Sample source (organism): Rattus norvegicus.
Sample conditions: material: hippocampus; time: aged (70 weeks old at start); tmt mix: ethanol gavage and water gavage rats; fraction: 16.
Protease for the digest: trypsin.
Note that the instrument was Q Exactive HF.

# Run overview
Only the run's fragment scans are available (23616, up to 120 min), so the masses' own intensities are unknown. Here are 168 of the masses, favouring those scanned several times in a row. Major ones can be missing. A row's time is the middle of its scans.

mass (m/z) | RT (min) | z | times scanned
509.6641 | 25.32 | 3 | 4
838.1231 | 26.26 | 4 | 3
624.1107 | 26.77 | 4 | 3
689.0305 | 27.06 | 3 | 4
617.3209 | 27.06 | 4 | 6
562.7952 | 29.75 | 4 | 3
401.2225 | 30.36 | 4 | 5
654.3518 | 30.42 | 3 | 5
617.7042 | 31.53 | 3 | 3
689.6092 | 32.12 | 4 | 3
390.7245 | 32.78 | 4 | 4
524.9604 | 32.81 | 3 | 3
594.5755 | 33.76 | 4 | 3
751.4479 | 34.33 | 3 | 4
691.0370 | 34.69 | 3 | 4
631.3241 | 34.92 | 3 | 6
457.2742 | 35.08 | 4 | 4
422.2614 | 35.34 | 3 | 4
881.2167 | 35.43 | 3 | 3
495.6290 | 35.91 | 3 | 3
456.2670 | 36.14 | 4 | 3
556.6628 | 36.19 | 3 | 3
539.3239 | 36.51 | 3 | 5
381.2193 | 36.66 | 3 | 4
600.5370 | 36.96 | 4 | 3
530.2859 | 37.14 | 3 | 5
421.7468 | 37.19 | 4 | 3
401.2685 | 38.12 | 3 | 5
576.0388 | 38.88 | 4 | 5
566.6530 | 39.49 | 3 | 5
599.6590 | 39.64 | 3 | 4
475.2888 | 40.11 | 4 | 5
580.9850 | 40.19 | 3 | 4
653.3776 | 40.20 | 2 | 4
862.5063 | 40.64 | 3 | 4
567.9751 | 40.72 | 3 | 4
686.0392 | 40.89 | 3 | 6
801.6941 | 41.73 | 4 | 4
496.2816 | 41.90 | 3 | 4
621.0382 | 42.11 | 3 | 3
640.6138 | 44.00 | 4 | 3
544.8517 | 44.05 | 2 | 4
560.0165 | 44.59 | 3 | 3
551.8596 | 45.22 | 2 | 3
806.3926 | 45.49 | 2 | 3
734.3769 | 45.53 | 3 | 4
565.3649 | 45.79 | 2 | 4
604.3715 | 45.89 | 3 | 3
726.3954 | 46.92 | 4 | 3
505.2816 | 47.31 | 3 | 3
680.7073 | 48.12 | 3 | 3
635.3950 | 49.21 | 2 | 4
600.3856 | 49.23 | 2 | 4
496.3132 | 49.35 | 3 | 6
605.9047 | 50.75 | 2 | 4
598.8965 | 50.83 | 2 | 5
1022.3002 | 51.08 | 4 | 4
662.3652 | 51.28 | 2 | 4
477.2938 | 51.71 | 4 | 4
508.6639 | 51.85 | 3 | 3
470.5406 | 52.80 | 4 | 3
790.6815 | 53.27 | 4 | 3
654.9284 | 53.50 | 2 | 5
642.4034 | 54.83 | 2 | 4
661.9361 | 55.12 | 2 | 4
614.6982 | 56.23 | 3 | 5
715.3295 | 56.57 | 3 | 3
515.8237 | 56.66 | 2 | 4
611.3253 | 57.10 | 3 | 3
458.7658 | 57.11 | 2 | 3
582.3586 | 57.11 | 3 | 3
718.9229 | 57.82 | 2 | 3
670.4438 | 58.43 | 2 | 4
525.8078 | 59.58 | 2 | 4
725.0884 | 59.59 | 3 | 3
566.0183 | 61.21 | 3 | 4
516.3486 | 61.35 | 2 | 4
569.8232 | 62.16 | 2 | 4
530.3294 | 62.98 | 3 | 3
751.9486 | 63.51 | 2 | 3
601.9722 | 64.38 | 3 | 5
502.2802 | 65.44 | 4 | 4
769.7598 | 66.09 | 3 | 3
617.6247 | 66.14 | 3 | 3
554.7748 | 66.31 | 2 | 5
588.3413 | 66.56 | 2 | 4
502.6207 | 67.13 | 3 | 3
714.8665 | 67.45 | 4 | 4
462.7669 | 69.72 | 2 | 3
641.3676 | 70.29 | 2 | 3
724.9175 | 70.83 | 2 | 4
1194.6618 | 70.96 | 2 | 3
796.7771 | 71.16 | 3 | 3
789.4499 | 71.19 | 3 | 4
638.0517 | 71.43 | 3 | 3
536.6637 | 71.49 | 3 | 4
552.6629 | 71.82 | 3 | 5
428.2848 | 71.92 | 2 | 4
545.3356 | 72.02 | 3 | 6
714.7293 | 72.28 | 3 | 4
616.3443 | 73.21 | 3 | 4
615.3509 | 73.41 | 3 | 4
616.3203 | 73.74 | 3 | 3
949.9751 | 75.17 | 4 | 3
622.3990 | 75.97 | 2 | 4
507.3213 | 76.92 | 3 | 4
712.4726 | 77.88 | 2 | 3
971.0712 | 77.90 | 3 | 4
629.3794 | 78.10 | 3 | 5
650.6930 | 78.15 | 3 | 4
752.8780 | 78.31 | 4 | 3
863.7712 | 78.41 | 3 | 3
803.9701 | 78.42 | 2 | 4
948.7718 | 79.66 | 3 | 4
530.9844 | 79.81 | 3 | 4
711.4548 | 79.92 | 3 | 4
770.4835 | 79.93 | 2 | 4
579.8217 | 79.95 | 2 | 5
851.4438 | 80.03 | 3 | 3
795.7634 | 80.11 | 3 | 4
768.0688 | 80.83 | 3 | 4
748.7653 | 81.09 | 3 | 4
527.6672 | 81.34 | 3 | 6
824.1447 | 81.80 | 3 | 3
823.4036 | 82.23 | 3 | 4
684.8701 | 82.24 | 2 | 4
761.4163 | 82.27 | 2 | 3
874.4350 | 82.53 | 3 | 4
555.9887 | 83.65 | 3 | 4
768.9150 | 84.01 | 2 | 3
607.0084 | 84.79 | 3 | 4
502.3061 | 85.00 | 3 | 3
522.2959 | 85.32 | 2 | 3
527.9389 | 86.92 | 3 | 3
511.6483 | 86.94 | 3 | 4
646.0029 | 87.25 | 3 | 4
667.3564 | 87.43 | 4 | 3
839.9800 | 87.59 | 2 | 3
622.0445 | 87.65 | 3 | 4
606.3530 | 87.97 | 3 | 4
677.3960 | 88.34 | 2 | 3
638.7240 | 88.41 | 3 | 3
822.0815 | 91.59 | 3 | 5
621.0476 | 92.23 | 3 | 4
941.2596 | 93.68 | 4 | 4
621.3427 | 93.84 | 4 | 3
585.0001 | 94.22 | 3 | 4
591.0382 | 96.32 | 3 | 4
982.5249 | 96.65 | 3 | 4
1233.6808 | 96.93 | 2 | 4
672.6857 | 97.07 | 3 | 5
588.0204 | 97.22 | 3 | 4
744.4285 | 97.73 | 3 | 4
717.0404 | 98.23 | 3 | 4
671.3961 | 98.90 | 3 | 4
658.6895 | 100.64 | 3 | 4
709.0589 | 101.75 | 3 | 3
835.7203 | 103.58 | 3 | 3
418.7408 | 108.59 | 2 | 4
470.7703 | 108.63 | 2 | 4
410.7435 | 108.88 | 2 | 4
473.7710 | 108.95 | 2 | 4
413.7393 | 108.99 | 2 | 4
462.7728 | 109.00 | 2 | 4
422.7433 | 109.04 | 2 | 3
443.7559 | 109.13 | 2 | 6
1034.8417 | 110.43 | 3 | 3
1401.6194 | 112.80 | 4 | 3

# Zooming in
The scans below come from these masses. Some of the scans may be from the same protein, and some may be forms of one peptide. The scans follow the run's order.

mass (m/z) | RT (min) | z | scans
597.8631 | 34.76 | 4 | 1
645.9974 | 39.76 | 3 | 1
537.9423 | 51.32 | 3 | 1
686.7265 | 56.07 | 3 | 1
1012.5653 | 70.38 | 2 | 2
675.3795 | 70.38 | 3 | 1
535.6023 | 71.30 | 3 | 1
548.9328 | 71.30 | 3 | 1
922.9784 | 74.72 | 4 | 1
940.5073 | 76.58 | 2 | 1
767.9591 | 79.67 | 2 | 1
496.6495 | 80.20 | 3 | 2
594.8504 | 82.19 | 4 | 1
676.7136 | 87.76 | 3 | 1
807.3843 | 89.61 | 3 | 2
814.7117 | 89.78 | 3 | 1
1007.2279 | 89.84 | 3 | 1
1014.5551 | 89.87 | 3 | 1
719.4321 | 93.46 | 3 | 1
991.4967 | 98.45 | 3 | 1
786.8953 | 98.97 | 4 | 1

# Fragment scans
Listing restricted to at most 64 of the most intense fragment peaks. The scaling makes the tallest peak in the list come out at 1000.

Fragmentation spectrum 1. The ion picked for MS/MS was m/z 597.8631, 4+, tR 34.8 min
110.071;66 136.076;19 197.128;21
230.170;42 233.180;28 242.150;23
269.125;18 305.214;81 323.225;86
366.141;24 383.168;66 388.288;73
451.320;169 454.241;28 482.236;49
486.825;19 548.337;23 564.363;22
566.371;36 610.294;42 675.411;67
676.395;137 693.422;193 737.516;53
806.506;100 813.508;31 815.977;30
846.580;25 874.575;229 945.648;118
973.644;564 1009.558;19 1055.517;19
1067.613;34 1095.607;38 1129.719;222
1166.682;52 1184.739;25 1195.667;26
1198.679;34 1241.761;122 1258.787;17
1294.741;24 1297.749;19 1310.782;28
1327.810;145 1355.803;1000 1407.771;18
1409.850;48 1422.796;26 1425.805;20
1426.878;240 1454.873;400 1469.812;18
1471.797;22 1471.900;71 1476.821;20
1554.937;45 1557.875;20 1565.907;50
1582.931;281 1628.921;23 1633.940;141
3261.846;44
Proposed peptide: (tmtpro)-K(tmtpro)HVPGGGNVQIQNK(tmtpro) (prob. 99%)
What each peak is: [(110.071, "imm H"), (197.128, "int(VP)"), (242.150, "int(QI)"), (269.125, "int(PGGG)"), (305.214, "cleaved tag"), (383.168, "int(PGGGN)"), (451.320, "y1"), (482.236, "int(PGGGNV)"), (548.337, "y2-17"), (564.363, "b5^2"), (675.411, "y3-18"), (676.395, "y3-17"), (693.422, "y3"), (737.516, "b1"), (806.506, "y4"), (846.580, "a2"), (874.575, "b2"), (945.648, "a3"), (973.644, "b3"), (1184.739, "b6"), (1241.761, "b7"), (1327.810, "a8"), (1355.803, "b8"), (1426.878, "a9"), (1454.873, "b9"), (1554.937, "a10"), (1565.907, "b10-17"), (1582.931, "b10")]

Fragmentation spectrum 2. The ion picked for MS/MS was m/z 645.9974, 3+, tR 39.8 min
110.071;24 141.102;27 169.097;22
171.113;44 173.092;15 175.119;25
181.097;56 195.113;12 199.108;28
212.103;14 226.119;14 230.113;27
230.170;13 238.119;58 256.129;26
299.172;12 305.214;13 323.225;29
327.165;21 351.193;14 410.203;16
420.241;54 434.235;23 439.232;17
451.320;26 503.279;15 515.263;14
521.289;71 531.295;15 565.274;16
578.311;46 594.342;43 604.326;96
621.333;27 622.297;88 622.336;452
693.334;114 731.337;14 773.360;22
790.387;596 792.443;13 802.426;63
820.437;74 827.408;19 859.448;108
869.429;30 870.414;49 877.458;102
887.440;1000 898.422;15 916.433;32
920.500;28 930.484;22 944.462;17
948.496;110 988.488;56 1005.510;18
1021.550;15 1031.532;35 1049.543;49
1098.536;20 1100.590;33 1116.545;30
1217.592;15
Proposed peptide: (tmtpro)-N(deam)TTPTGATPPAGMASTR (prob. 99%)
What each peak is: [(141.102, "int(PA-28)"), (169.097, "int(PA)"), (171.113, "int(TP-28)"), (173.092, "int(AT)"), (175.119, "y1"), (181.097, "int(TP-18)"), (195.113, "int(PP)"), (199.108, "int(TP)"), (212.103, "int(TGA-18)"), (226.119, "int(PAG)"), (230.113, "int(TGA)"), (238.119, "int(PTG-18)"), (256.129, "int(PTG)"), (305.214, "cleaved tag"), (327.165, "int(PTGA)"), (420.241, "b1"), (434.235, "y4"), (503.279, "b2-18"), (521.289, "b2"), (565.274, "y5"), (594.342, "a3"), (604.326, "b3-18"), (622.297, "y6"), (622.336, "b3"), (693.334, "y7"), (773.360, "y8-17"), (790.387, "y8"), (792.443, "a5"), (802.426, "b5-18"), (820.437, "b5"), (859.448, "b6-18"), (869.429, "y9-18"), (870.414, "y9-17"), (877.458, "b6"), (887.440, "y9"), (920.500, "a7"), (930.484, "b7-18"), (948.496, "b7"), (988.488, "y10"), (1021.550, "a8"), (1031.532, "b8-18"), (1049.543, "b8"), (1098.536, "y12-18"), (1116.545, "y12"), (1217.592, "y13")]

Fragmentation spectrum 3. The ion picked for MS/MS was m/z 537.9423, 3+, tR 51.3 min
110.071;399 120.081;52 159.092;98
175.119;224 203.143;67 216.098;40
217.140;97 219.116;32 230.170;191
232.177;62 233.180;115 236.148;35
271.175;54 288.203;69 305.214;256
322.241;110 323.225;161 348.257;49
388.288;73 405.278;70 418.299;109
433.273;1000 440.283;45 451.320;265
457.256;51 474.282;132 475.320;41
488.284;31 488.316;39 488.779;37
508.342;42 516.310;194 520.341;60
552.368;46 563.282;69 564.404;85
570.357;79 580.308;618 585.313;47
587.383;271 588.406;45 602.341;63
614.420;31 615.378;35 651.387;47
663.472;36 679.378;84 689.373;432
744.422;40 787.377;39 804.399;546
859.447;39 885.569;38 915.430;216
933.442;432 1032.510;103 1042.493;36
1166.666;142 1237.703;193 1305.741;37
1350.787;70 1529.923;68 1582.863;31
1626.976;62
Proposed peptide: (tmtpro)-QM(ox)VEDSQWLR (prob. 99%)
What each peak is: [(159.092, "imm W"), (175.119, "y1"), (216.098, "int(SQ)"), (271.175, "y2-17"), (288.203, "y2"), (305.214, "cleaved tag"), (405.278, "a1"), (433.273, "b1"), (457.256, "y3-17"), (474.282, "y3"), (516.310, "b2-64"), (563.282, "b2-17"), (580.308, "b2"), (585.313, "y4-17"), (602.341, "y4"), (615.378, "b3-64"), (651.387, "a3"), (679.378, "b3"), (689.373, "y5"), (744.422, "b4-64"), (787.377, "y6-17"), (804.399, "y6"), (859.447, "b5-64"), (915.430, "y7-18"), (933.442, "y7"), (1032.510, "y8")]

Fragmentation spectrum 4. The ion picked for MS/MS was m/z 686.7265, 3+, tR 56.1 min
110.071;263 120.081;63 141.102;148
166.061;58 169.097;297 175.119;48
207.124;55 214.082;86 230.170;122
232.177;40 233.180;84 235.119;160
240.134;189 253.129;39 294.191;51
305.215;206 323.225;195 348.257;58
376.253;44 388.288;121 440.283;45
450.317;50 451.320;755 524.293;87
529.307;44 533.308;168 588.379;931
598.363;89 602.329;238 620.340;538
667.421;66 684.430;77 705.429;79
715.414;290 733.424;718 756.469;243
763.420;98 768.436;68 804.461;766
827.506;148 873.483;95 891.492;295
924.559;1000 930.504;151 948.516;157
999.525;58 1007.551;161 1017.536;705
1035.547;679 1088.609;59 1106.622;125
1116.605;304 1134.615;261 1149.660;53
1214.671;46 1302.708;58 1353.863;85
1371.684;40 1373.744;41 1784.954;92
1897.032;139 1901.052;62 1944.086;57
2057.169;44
Proposed peptide: (tmtpro)-PMSLASGSVPAAPHK(tmtpro) (prob. 99%)
What each peak is: [(110.071, "imm H"), (141.102, "int(PA-28)"), (169.097, "int(PA)"), (207.124, "int(PH-28)"), (235.119, "int(PH)"), (240.134, "int(PAA)"), (305.215, "cleaved tag"), (451.320, "y1"), (533.308, "b2"), (588.379, "y2"), (602.329, "b3-18"), (620.340, "b3"), (667.421, "y3-18"), (705.429, "a4"), (715.414, "b4-18"), (733.424, "b4"), (756.469, "y4"), (804.461, "b5"), (827.506, "y5"), (873.483, "b6-18"), (891.492, "b6"), (924.559, "y6"), (930.504, "b7-18"), (948.516, "b7"), (1007.551, "a8"), (1017.536, "b8-18"), (1035.547, "b8"), (1106.622, "a9"), (1116.605, "b9-18"), (1134.615, "b9"), (1302.708, "b11"), (1373.744, "b12")]

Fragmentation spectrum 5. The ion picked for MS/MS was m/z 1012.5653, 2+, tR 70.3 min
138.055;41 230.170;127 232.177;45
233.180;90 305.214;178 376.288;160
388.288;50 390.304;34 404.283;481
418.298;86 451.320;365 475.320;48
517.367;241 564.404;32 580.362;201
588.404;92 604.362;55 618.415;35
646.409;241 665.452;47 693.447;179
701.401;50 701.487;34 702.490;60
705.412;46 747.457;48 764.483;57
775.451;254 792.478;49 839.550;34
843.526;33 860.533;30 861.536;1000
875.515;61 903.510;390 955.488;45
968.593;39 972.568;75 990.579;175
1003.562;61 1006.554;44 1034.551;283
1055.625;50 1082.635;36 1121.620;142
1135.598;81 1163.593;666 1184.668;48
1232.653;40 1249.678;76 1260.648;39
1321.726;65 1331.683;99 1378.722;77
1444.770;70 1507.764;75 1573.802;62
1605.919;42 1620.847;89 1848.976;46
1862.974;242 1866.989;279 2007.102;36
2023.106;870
Proposed peptide: (tmtpro)-VIEEQMEPALEK(tmtpro) (prob. 99%)
What each peak is: [(305.214, "cleaved tag"), (376.288, "a1"), (404.283, "b1"), (451.320, "y1"), (517.367, "b2"), (580.362, "y2"), (618.415, "a3"), (646.409, "b3"), (693.447, "y3"), (747.457, "y4-17"), (764.483, "y4"), (775.451, "b4"), (843.526, "y5-18"), (861.536, "y5"), (875.515, "a5"), (903.510, "b5"), (972.568, "y6-18"), (990.579, "y6"), (1003.562, "prec-18^2"), (1006.554, "a6"), (1034.551, "b6"), (1121.620, "y7"), (1135.598, "a7"), (1163.593, "b7"), (1232.653, "y8-17"), (1249.678, "y8"), (1260.648, "b8"), (1331.683, "b9"), (1378.722, "y9"), (1444.770, "b10"), (1507.764, "y10"), (1573.802, "b11"), (1620.847, "y11")]

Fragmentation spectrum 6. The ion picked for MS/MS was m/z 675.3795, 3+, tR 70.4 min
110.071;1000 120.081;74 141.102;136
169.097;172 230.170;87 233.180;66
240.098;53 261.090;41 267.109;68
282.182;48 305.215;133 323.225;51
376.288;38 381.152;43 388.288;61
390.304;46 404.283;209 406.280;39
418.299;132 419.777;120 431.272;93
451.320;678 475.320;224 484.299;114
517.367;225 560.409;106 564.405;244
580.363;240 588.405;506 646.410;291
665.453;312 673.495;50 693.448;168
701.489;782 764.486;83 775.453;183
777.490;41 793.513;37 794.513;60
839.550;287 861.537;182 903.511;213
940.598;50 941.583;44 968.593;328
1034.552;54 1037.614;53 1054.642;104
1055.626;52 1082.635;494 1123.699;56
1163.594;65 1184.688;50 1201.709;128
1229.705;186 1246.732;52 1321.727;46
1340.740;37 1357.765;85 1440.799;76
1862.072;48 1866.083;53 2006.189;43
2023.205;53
Same neutral mass as scan 5, at another charge and at about the same time. Recurring here: that scan's b5, b6, b7, y1, y2, y3, y4 and y5.
Proposed peptide: (tmtpro)-VIEEQMEPALEK(tmtpro) (prob. 99%)
What each peak is: [(282.182, "int(PAL)"), (305.215, "cleaved tag"), (376.288, "a1"), (404.283, "b1"), (431.272, "y5^2"), (451.320, "y1"), (517.367, "b2"), (580.363, "y2"), (646.410, "b3"), (693.448, "y3"), (764.486, "y4"), (775.453, "b4"), (861.537, "y5"), (903.511, "b5"), (1034.552, "b6"), (1163.594, "b7")]
Probably co-isolated: (tmtpro)-IGILHENFQTLK(tmtpro) [z=3] - b2 475.320, y2 564.405, b3 588.405, y3 665.453, b4 701.489, y4 793.513

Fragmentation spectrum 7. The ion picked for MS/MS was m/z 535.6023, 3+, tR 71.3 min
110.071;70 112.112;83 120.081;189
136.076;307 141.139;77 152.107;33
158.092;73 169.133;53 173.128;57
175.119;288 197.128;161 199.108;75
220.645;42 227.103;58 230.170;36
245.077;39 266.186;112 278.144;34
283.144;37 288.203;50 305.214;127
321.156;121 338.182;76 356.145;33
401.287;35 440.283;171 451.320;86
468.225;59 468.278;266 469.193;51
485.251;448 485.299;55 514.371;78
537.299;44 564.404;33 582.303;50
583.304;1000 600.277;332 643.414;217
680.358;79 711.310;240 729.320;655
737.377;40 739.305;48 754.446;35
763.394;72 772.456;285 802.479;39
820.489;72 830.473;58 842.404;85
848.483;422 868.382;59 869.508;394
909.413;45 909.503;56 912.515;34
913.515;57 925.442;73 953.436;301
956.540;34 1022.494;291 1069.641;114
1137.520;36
Proposed peptide: (tmtpro)-YDPT(-h2o)IEDFYR (prob. 90%)
What each peak is: [(120.081, "imm F"), (136.076, "imm Y"), (158.092, "y1-17"), (169.133, "int(T(-h2o)I-28)"), (175.119, "y1"), (197.128, "int(T(-h2o)I)"), (245.077, "int(ED)"), (305.214, "cleaved tag"), (321.156, "y2-17"), (338.182, "y2"), (440.283, "a1"), (468.225, "y3-17"), (468.278, "b1"), (485.251, "y3"), (583.304, "b2"), (600.277, "y4"), (680.358, "b3"), (711.310, "y5-18"), (729.320, "y5"), (763.394, "b4"), (842.404, "y6"), (925.442, "y7"), (1022.494, "y8"), (1137.520, "y9")]

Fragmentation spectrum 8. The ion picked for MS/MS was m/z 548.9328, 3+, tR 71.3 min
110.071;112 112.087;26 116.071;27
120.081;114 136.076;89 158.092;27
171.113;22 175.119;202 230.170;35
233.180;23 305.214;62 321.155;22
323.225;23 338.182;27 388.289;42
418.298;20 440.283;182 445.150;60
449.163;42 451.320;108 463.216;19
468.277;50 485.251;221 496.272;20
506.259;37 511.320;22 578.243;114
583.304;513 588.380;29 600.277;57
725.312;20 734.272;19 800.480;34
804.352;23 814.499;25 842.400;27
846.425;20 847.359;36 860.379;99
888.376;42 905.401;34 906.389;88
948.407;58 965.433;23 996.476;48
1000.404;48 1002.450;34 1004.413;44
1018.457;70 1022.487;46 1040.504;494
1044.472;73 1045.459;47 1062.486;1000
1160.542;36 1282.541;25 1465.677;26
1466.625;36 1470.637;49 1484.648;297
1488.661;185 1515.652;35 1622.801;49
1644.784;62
Compared with scan 7, the neutral mass is about 39.99 Da heavier. The peaks in common include that scan's b1, b2, y1, y2, y3 and y4. Moved by the same mass: scan 7's y7 to 965.433, y8 to 1062.486.
Proposed peptide: (tmtpro)-YDPTIEDFYR and a sodium ion in place of a proton (+21.982 Da), position not fixed by the fragments (prob. 90%)
What each peak is: [(112.087, "imm R-17"), (120.081, "imm F"), (136.076, "imm Y"), (158.092, "y1-17"), (175.119, "y1"), (305.214, "cleaved tag"), (321.155, "y2-17"), (338.182, "y2"), (440.283, "a1"), (463.216, "int(PTIE(na))"), (468.277, "b1"), (485.251, "y3"), (578.243, "int(PTIE(na)D)"), (583.304, "b2"), (600.277, "y4"), (725.312, "int(PTIE(na)DF)"), (734.272, "y5-17"), (847.359, "y6-17"), (948.407, "y7-17"), (965.433, "y7"), (1044.472, "y8-18"), (1045.459, "y8-17"), (1062.486, "y8"), (1160.542, "b7"), (1644.784, "prec")]

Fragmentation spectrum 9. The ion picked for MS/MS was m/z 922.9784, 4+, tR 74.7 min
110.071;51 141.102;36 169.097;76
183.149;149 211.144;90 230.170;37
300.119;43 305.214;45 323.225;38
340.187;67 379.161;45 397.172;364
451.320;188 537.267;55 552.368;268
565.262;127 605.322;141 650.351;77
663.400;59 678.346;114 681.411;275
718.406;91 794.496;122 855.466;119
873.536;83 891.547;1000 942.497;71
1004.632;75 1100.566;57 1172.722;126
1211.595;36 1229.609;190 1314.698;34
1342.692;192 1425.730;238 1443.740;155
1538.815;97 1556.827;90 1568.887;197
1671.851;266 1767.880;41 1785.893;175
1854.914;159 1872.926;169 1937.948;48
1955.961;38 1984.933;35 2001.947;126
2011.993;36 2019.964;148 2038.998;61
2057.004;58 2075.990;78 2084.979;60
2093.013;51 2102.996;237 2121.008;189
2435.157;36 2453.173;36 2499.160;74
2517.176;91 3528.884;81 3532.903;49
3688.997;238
Proposed peptide: (tmtpro)-NADLHSGTELTLDNSM(ox)TPPSDPALPLETK(tmtpro) (prob. 99%)
What each peak is: [(110.071, "imm H"), (141.102, "int(PA-28)"), (169.097, "int(PA)"), (183.149, "int(LP-28)"), (211.144, "int(LP)"), (300.119, "int(PSD)"), (305.214, "cleaved tag"), (340.187, "int(PLE)"), (397.172, "int(PPSD)"), (451.320, "y1"), (552.368, "y2"), (565.262, "int(PPSDPA)"), (605.322, "b3"), (663.400, "y3-18"), (681.411, "y3"), (718.406, "b4"), (794.496, "y4"), (855.466, "b5"), (873.536, "y5-18"), (891.547, "y5"), (942.497, "b6"), (1004.632, "y6"), (1100.566, "b8"), (1172.722, "y8"), (1211.595, "b9-18"), (1229.609, "b9"), (1314.698, "a10"), (1342.692, "b10"), (1425.730, "b11-18"), (1443.740, "b11"), (1538.815, "b12-18"), (1556.827, "b12"), (1568.887, "y12"), (1671.851, "b13"), (1767.880, "b14-18"), (1785.893, "b14"), (1854.914, "b15-18"), (1872.926, "b15"), (1955.961, "b16-64"), (2001.947, "b16-18"), (2019.964, "b16"), (2057.004, "b17-64"), (2093.013, "a17"), (2102.996, "b17-18"), (2121.008, "b17"), (2453.173, "b21-64"), (2499.160, "b21-18"), (2517.176, "b21")]

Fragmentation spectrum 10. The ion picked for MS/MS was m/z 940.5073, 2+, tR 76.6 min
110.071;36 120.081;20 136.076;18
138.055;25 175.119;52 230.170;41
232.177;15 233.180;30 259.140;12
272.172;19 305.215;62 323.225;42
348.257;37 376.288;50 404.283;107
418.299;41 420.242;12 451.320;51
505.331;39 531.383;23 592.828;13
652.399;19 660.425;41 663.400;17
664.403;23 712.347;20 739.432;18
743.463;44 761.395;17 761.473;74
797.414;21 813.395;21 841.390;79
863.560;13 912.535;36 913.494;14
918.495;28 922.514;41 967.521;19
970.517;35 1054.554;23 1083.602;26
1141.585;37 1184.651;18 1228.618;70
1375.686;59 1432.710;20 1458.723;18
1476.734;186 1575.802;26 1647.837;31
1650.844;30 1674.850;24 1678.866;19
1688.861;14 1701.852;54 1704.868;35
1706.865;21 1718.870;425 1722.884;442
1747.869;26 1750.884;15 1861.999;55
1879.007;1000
Proposed peptide: (tmtpro)-VTFSSSGITFSSVTR (prob. 99%)
What each peak is: [(120.081, "imm F"), (175.119, "y1"), (259.140, "y2-17"), (305.215, "cleaved tag"), (376.288, "a1"), (404.283, "b1"), (505.331, "b2"), (652.399, "b3"), (739.432, "b4"), (797.414, "y7"), (913.494, "b6"), (967.521, "y9"), (970.517, "b7"), (1054.554, "y10"), (1083.602, "b8"), (1141.585, "y11"), (1184.651, "b9"), (1228.618, "y12"), (1375.686, "y13"), (1458.723, "y14-18"), (1476.734, "y14")]

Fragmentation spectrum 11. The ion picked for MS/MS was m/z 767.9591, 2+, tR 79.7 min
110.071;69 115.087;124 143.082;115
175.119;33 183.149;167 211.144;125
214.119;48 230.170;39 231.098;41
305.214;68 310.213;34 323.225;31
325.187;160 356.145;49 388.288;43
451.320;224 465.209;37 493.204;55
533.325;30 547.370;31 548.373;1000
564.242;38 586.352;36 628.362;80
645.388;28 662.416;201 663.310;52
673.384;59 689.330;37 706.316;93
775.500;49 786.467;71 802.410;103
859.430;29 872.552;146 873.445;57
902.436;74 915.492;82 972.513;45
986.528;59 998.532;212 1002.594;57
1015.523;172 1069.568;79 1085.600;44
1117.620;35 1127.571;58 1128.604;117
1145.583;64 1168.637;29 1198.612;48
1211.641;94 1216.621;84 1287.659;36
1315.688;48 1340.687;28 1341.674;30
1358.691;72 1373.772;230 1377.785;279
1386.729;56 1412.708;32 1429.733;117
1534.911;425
Proposed peptide: (tmtpro)-IDVILSSSQIR (prob. 60%)
What each peak is: [(175.119, "y1"), (305.214, "cleaved tag"), (533.325, "b2"), (1002.594, "y9"), (1117.620, "y10"), (1534.911, "prec")]

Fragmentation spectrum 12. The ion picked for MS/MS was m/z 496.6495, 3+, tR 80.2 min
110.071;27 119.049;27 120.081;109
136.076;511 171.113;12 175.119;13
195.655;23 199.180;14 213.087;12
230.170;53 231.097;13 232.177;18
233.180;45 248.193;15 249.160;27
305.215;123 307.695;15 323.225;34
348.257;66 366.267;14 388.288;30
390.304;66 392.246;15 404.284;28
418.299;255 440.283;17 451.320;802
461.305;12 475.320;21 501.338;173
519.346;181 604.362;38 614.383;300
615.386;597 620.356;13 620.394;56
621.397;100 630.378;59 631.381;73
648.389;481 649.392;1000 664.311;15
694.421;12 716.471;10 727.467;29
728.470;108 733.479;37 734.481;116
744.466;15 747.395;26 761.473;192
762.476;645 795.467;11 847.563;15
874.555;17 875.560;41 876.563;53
Proposed peptide: (tmtpro)-ITELLYK(tmtpro) (prob. 90%); alternatively (tmtpro)-LTEILYK(tmtpro) (prob. 5%)
I/L variants: identical fragment masses.
What each peak is (top candidate): [(136.076, "imm Y"), (213.087, "int(TE-18)"), (231.097, "int(TE)"), (305.215, "cleaved tag"), (307.695, "y2^2"), (390.304, "a1"), (418.299, "b1"), (451.320, "y1"), (501.338, "b2-18"), (519.346, "b2"), (614.383, "y2"), (620.394, "a3"), (630.378, "b3-18"), (648.389, "b3"), (727.467, "y3"), (733.479, "a4"), (744.466, "prec^2"), (761.473, "b4"), (874.555, "b5")]

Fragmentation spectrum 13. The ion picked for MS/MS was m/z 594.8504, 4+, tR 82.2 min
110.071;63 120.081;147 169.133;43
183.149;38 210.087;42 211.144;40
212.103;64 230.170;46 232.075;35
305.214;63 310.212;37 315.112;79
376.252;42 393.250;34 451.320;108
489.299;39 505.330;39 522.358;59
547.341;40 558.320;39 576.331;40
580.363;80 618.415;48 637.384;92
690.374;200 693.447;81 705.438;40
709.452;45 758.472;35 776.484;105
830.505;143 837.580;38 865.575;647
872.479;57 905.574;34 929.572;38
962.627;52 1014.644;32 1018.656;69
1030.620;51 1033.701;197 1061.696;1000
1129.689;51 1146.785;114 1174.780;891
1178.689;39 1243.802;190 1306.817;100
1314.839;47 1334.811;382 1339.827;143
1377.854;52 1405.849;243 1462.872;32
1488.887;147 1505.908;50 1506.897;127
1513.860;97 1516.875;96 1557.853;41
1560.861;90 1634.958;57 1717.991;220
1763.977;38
Proposed peptide: (tmtpro)-PSSNISFPLVTVHLEK(tmtpro) (prob. 99%)
What each peak is: [(110.071, "imm H"), (120.081, "imm F"), (305.214, "cleaved tag"), (451.320, "y1"), (489.299, "b2"), (558.320, "b3-18"), (576.331, "b3"), (580.363, "y2"), (690.374, "b4"), (693.447, "y3"), (830.505, "y4"), (872.479, "b6-18"), (929.572, "y5"), (1030.620, "y6"), (1129.689, "y7"), (1339.827, "y9")]

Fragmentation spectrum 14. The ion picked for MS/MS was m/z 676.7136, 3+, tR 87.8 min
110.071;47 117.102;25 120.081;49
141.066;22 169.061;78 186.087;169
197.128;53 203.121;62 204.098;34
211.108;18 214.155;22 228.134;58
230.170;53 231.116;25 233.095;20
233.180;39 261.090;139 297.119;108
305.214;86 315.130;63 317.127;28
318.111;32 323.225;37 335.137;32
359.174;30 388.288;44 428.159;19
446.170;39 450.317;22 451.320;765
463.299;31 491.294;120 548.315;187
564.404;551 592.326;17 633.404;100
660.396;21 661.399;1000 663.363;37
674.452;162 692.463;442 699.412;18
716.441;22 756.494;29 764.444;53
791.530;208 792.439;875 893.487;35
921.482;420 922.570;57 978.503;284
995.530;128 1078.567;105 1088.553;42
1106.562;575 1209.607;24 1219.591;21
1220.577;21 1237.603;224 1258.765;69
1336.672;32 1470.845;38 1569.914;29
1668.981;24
Proposed peptide: (tmtpro)-WGLMEGQMVQLK(tmtpro) (prob. 99%)
What each peak is: [(186.087, "int(GQ)"), (203.121, "int(MV-28)"), (228.134, "int(VQ)"), (231.116, "int(MV)"), (233.095, "int(ME-28)"), (261.090, "int(ME)"), (297.119, "int(EGQ-18)"), (305.214, "cleaved tag"), (315.130, "int(EGQ)"), (317.127, "int(GQM)"), (318.111, "int(MEG)"), (359.174, "int(QMV)"), (446.170, "int(MEGQ)"), (451.320, "y1"), (463.299, "a1"), (491.294, "b1"), (548.315, "b2"), (564.404, "y2"), (633.404, "a3"), (661.399, "b3"), (674.452, "y3-18"), (692.463, "y3"), (764.444, "a4"), (791.530, "y4"), (792.439, "b4"), (893.487, "a5"), (921.482, "b5"), (922.570, "y5"), (978.503, "b6"), (1078.567, "a7"), (1088.553, "b7-18"), (1106.562, "b7"), (1209.607, "a8"), (1219.591, "b8-18"), (1220.577, "b8-17"), (1237.603, "b8"), (1336.672, "b9")]

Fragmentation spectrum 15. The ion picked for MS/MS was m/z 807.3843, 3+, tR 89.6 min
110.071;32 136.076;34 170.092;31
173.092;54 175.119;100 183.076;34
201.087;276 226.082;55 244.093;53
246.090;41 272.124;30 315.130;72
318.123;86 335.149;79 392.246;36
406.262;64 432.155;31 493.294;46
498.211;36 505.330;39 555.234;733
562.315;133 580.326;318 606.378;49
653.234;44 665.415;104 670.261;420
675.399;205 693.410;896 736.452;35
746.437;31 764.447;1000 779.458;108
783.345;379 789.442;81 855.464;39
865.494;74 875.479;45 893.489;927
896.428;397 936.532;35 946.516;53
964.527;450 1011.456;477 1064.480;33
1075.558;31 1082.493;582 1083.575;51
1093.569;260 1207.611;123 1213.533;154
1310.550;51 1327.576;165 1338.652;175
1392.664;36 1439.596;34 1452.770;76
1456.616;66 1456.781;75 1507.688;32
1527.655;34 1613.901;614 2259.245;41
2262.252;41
Proposed peptide: (tmtpro)-TSSLAEAENMADLIDGYC(cam)R (prob. 99%)
What each peak is: [(136.076, "imm Y"), (173.092, "int(AE-28)"), (175.119, "y1"), (183.076, "int(AE-18)"), (201.087, "int(AE)"), (226.082, "int(EN-18)"), (244.093, "int(EN)"), (246.090, "int(NM)"), (272.124, "int(AEA)"), (315.130, "int(AEN)"), (318.123, "y2-17"), (335.149, "y2"), (406.262, "b1"), (432.155, "int(NMAD)"), (493.294, "b2"), (498.211, "y3"), (555.234, "y4"), (562.315, "b3-18"), (580.326, "b3"), (653.234, "y5-17"), (665.415, "a4"), (670.261, "y5"), (675.399, "b4-18"), (693.410, "b4"), (736.452, "a5"), (746.437, "b5-18"), (764.447, "b5"), (783.345, "y6"), (865.494, "a6"), (875.479, "b6-18"), (893.489, "b6"), (896.428, "y7"), (936.532, "a7"), (946.516, "b7-18"), (964.527, "b7"), (1011.456, "y8"), (1064.480, "y9-18"), (1075.558, "b8-18"), (1082.493, "y9"), (1093.569, "b8"), (1207.611, "b9"), (1213.533, "y10"), (1310.550, "y11-17"), (1327.576, "y11"), (1338.652, "b10"), (1392.664, "b11-17"), (1439.596, "y12-17"), (1456.616, "y12"), (1507.688, "b12-17"), (1527.655, "y13")]

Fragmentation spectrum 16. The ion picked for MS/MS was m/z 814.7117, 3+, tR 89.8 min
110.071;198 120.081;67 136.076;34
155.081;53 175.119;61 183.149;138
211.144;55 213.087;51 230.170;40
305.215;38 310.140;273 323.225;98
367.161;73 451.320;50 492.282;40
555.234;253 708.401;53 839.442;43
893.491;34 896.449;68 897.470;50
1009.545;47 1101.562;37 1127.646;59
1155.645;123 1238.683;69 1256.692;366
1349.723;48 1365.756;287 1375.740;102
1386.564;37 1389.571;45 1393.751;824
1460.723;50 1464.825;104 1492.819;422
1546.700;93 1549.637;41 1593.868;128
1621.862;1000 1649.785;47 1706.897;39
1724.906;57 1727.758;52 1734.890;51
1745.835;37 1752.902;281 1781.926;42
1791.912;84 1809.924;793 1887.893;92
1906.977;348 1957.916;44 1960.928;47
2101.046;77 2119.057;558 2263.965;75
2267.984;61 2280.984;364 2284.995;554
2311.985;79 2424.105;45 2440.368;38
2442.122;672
Proposed peptide: none found

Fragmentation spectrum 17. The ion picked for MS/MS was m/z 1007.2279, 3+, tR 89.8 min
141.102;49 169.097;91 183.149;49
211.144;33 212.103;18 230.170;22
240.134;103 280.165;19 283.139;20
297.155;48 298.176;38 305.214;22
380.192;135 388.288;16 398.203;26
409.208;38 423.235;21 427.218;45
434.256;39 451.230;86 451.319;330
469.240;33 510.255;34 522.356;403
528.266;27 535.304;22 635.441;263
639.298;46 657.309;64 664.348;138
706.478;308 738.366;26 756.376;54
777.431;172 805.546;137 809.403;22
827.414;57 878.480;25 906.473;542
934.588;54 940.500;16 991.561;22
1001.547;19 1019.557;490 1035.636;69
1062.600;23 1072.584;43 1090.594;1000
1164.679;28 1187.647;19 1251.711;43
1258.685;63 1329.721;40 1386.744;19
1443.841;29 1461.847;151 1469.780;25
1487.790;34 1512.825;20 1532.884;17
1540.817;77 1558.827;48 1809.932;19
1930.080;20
Proposed peptide: (tmtpro)-ETELELAPAAGTAPLSETEVALAK(tmtpro) (prob. 99%)
What each peak is: [(141.102, "int(AP-28)"), (169.097, "int(AP)"), (183.149, "int(PL-28)"), (211.144, "int(PL)"), (240.134, "int(APA)"), (280.165, "int(PLS-18)"), (297.155, "int(PAAG)"), (298.176, "int(PLS)"), (305.214, "cleaved tag"), (398.203, "int(PAAGT)"), (427.218, "int(PLSE)"), (434.256, "b1"), (451.319, "y1"), (469.240, "int(PAAGTA)"), (522.356, "y2"), (528.266, "int(PLSET)"), (535.304, "b2"), (635.441, "y3"), (657.309, "int(PLSETE)"), (664.348, "b3"), (706.478, "y4"), (777.431, "b4"), (805.546, "y5"), (878.480, "a5"), (906.473, "b5"), (934.588, "y6"), (991.561, "a6"), (1001.547, "prec-17^3"), (1019.557, "b6"), (1035.636, "y7"), (1062.600, "a7"), (1072.584, "b7-18"), (1090.594, "b7"), (1164.679, "y8"), (1187.647, "b8"), (1251.711, "y9"), (1258.685, "b9"), (1329.721, "b10"), (1386.744, "b11"), (1443.841, "y11-18"), (1461.847, "y11"), (1469.780, "b12-18"), (1487.790, "b12"), (1532.884, "y12"), (1540.817, "b13-18"), (1558.827, "b13"), (1930.080, "y17")]

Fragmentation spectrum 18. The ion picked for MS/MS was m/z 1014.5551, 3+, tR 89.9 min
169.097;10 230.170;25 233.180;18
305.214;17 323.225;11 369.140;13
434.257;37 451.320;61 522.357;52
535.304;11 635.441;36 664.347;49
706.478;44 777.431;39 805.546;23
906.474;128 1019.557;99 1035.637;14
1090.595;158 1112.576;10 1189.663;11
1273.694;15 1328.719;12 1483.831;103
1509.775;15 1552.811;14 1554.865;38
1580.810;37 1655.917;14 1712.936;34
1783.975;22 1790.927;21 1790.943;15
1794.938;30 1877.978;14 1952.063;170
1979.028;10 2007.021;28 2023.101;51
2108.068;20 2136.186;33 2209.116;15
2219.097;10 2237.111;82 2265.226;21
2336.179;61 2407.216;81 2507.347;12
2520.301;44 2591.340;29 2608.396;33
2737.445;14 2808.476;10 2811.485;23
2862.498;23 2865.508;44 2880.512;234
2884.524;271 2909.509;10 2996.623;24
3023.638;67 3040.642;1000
Relative to scan 17, this peptide measures about 21.98 Da heavier. Recurring here: scan 17's b6, b7, y1, y2, y3, y4, y5 and y7. Moved by the same mass: that scan's y9 to 1273.694, y11 to 1483.831, y12 to 1554.865, y17 to 1952.063.
Proposed peptide: (tmtpro)-ETELELAPAAGTAPLSETEVALAK(tmtpro) and a sodium ion in place of a proton (+21.982 Da), position not fixed by the fragments (prob. 90%)
What each peak is: [(169.097, "int(AP)"), (305.214, "cleaved tag"), (434.257, "b1"), (451.320, "y1"), (522.357, "y2"), (535.304, "b2"), (635.441, "y3"), (664.347, "b3"), (706.478, "y4"), (777.431, "b4"), (805.546, "y5"), (906.474, "b5"), (1019.557, "b6"), (1035.637, "y7"), (1090.595, "b7"), (1189.663, "y21^2"), (1273.694, "y9"), (1483.831, "y11"), (1554.865, "y12"), (1655.917, "y13"), (1712.936, "y14"), (1783.975, "y15"), (1952.063, "y17"), (1979.028, "a17"), (2007.021, "b17"), (2023.101, "y18"), (2108.068, "b18"), (2136.186, "y19"), (2209.116, "a19"), (2219.097, "b19-18"), (2237.111, "b19"), (2265.226, "y20"), (2336.179, "b20"), (2407.216, "b21"), (2507.347, "y22"), (2520.301, "b22"), (2591.340, "b23"), (2608.396, "y23")]

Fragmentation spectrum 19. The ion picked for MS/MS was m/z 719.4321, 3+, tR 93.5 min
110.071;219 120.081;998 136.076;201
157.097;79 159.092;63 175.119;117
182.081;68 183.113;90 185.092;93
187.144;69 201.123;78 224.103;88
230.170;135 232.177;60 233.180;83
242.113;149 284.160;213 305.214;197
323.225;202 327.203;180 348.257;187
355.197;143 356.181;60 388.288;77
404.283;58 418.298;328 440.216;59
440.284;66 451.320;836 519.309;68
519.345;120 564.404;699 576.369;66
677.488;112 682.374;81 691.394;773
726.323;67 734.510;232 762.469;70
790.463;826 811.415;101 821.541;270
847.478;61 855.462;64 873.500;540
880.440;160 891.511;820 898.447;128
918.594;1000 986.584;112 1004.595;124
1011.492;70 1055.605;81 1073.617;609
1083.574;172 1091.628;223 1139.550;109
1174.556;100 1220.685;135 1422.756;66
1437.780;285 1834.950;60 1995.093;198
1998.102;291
Proposed peptide: (tmtpro)-ITGDVTISFPSGIIK(tmtpro) (prob. 99%)
What each peak is: [(120.081, "imm F"), (157.097, "int(PS-28)"), (183.113, "int(VT-18)"), (185.092, "int(PS)"), (201.123, "int(VT)"), (224.103, "int(PSG-18)"), (242.113, "int(PSG)"), (305.214, "cleaved tag"), (355.197, "int(PSGI)"), (418.298, "b1"), (451.320, "y1"), (519.345, "b2"), (564.404, "y2"), (576.369, "b3"), (677.488, "y3"), (691.394, "b4"), (734.510, "y4"), (762.469, "a5"), (790.463, "b5"), (821.541, "y5"), (873.500, "b6-18"), (891.511, "b6"), (918.594, "y6"), (986.584, "b7-18"), (1004.595, "b7"), (1073.617, "b8-18"), (1091.628, "b8"), (1220.685, "b9-18")]

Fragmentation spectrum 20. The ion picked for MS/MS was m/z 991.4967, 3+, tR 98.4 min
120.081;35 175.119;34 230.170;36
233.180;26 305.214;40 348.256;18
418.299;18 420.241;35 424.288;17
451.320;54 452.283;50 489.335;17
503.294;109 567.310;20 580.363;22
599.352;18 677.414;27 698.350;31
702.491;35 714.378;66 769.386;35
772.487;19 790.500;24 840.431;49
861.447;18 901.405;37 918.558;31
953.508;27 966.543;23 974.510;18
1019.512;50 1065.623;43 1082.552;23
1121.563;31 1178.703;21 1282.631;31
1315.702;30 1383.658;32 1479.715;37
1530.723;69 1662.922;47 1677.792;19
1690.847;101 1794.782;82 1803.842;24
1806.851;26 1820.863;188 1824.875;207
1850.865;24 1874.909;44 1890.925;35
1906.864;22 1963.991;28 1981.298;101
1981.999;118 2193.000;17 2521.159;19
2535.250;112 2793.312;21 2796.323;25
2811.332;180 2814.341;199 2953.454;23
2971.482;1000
Proposed peptide: (tmtpro)-DFMAALEAEPYDDIVGETVEK(tmtpro) and a sodium ion in place of a proton (+21.982 Da), position not fixed by the fragments (prob. 90%)
What each peak is: [(120.081, "imm F"), (305.214, "cleaved tag"), (420.241, "b1"), (451.320, "y1"), (567.310, "b2"), (580.363, "y2"), (698.350, "b3"), (769.386, "b4"), (840.431, "b5"), (953.508, "b6"), (966.543, "y6"), (1082.552, "b7"), (1178.703, "y8"), (1282.631, "b9"), (1690.847, "y12"), (1794.782, "b13"), (1890.925, "y14"), (2193.000, "b17")]

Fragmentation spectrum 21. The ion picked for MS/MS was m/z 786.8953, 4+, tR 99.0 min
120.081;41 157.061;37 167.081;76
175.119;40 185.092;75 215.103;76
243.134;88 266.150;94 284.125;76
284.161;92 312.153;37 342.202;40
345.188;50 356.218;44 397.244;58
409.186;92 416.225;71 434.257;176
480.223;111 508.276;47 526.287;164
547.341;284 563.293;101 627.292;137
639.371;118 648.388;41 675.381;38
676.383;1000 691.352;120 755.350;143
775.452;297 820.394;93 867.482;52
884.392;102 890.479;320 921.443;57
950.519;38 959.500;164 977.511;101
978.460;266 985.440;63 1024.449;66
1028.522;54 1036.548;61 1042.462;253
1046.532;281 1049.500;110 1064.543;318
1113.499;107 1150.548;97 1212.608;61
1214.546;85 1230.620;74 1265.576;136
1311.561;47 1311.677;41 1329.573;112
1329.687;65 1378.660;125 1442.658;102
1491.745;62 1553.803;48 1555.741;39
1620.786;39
Proposed peptide: (tmtpro)-EIEVDSSPSVLEILDTAGTEQFASM(ox)R (prob. 99%)
What each peak is: [(120.081, "imm F"), (167.081, "int(SP-18)"), (175.119, "y1"), (185.092, "int(SP)"), (215.103, "int(VD)"), (243.134, "int(IE)"), (266.150, "int(PSV-18)"), (284.161, "int(PSV)"), (342.202, "int(IEV)"), (345.188, "y3-64"), (356.218, "int(LEI)"), (397.244, "int(PSVL)"), (409.186, "y3"), (416.225, "y4-64"), (434.257, "b1"), (480.223, "y4"), (526.287, "int(PSVLE)"), (547.341, "b2"), (563.293, "y5-64"), (627.292, "y5"), (639.371, "int(PSVLEI)"), (648.388, "a3"), (676.383, "b3"), (691.352, "y6-64"), (755.350, "y6"), (775.452, "b4"), (820.394, "y7-64"), (884.392, "y7"), (890.479, "b5"), (921.443, "y8-64"), (959.500, "b6-18"), (977.511, "b6"), (978.460, "y9-64"), (985.440, "y8"), (1024.449, "y9-18"), (1036.548, "a7"), (1042.462, "y9"), (1046.532, "b7-18"), (1049.500, "y10-64"), (1064.543, "b7"), (1113.499, "y10"), (1150.548, "y11-64"), (1214.546, "y11"), (1230.620, "b9-18"), (1265.576, "y12-64"), (1311.561, "y12-18"), (1329.573, "y12"), (1329.687, "b10-18"), (1378.660, "y13-64"), (1442.658, "y13"), (1491.745, "y14-64"), (1555.741, "y14"), (1620.786, "y15-64")]

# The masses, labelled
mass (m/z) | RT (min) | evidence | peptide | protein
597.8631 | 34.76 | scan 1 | (tmtpro)-K(tmtpro)HVPGGGNVQIQNK(tmtpro) | a variant or close relative of Map4
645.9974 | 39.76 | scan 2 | (tmtpro)-N(deam)TTPTGATPPAGMASTR | Map4
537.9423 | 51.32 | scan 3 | (tmtpro)-QM(ox)VEDSQWLR | Ptk2b
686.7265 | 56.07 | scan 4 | (tmtpro)-PMSLASGSVPAAPHK(tmtpro) | Map4
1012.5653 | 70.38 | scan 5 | (tmtpro)-VIEEQMEPALEK(tmtpro) | Lrpprc
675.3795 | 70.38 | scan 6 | (tmtpro)-VIEEQMEPALEK(tmtpro) | Lrpprc
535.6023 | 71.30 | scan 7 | (tmtpro)-YDPT(-h2o)IEDFYR | Rap2b
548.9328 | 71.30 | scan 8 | (tmtpro)-YDPTIEDFYR, carrying a sodium ion in place of a proton (+21.982 Da) at an undetermined site | Rap2b
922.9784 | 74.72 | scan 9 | (tmtpro)-NADLHSGTELTLDNSM(ox)TPPSDPALPLETK(tmtpro) | Map4
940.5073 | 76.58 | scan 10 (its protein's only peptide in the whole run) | (tmtpro)-VTFSSSGITFSSVTR | F11r (rests on one peptide)
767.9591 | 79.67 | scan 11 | (tmtpro)-IDVILSSSQIR (uncertain) | Vipas39, if the peptide is right
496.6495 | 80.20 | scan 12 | (tmtpro)-ITELLYK(tmtpro) | Lrpprc
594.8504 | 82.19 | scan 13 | (tmtpro)-PSSNISFPLVTVHLEK(tmtpro) | Lrpprc
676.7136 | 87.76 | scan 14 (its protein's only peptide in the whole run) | (tmtpro)-WGLMEGQMVQLK(tmtpro) | Fam234b (rests on one peptide)
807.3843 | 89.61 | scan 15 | (tmtpro)-TSSLAEAENMADLIDGYC(cam)R | Ptk2b
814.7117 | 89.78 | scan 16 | not assigned | -
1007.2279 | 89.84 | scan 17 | (tmtpro)-ETELELAPAAGTAPLSETEVALAK(tmtpro) | Map4
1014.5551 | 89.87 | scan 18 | (tmtpro)-ETELELAPAAGTAPLSETEVALAK(tmtpro) with a sodium ion in place of a proton (+21.982 Da) (unlocalised) | Map4
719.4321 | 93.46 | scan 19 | (tmtpro)-ITGDVTISFPSGIIK(tmtpro) | Fcho2
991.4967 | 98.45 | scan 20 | (tmtpro)-DFMAALEAEPYDDIVGETVEK(tmtpro) with a sodium ion in place of a proton (+21.982 Da) (unlocalised) | Map4
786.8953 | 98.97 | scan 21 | (tmtpro)-EIEVDSSPSVLEILDTAGTEQFASM(ox)R | Rap2b

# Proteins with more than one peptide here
- Scans 1, 2, 4, 9, 17, 18 and 20: 6 peptides of Microtubule-associated protein 4 (Map4, Q5M7W5) or of its close relatives.
- Scans 3 and 15: 2 peptides of Protein-tyrosine kinase 2-beta (Ptk2b, P70600). These scans cover residues 335-353 and 814-823 of its 1009 residues.
- Scans 5, 6, 12 and 13: 3 peptides of Leucine-rich PPR motif-containing protein, mitochondrial (Lrpprc, Q5SGE0). These scans cover residues 559-565, 819-834 and 1223-1234 of its 1392 residues.
- Scans 7, 8 and 21: 2 peptides of Ras-related protein Rap-2b (Rap2b, P61227). These scans cover residues 32-41 and 43-68 of its 183 residues.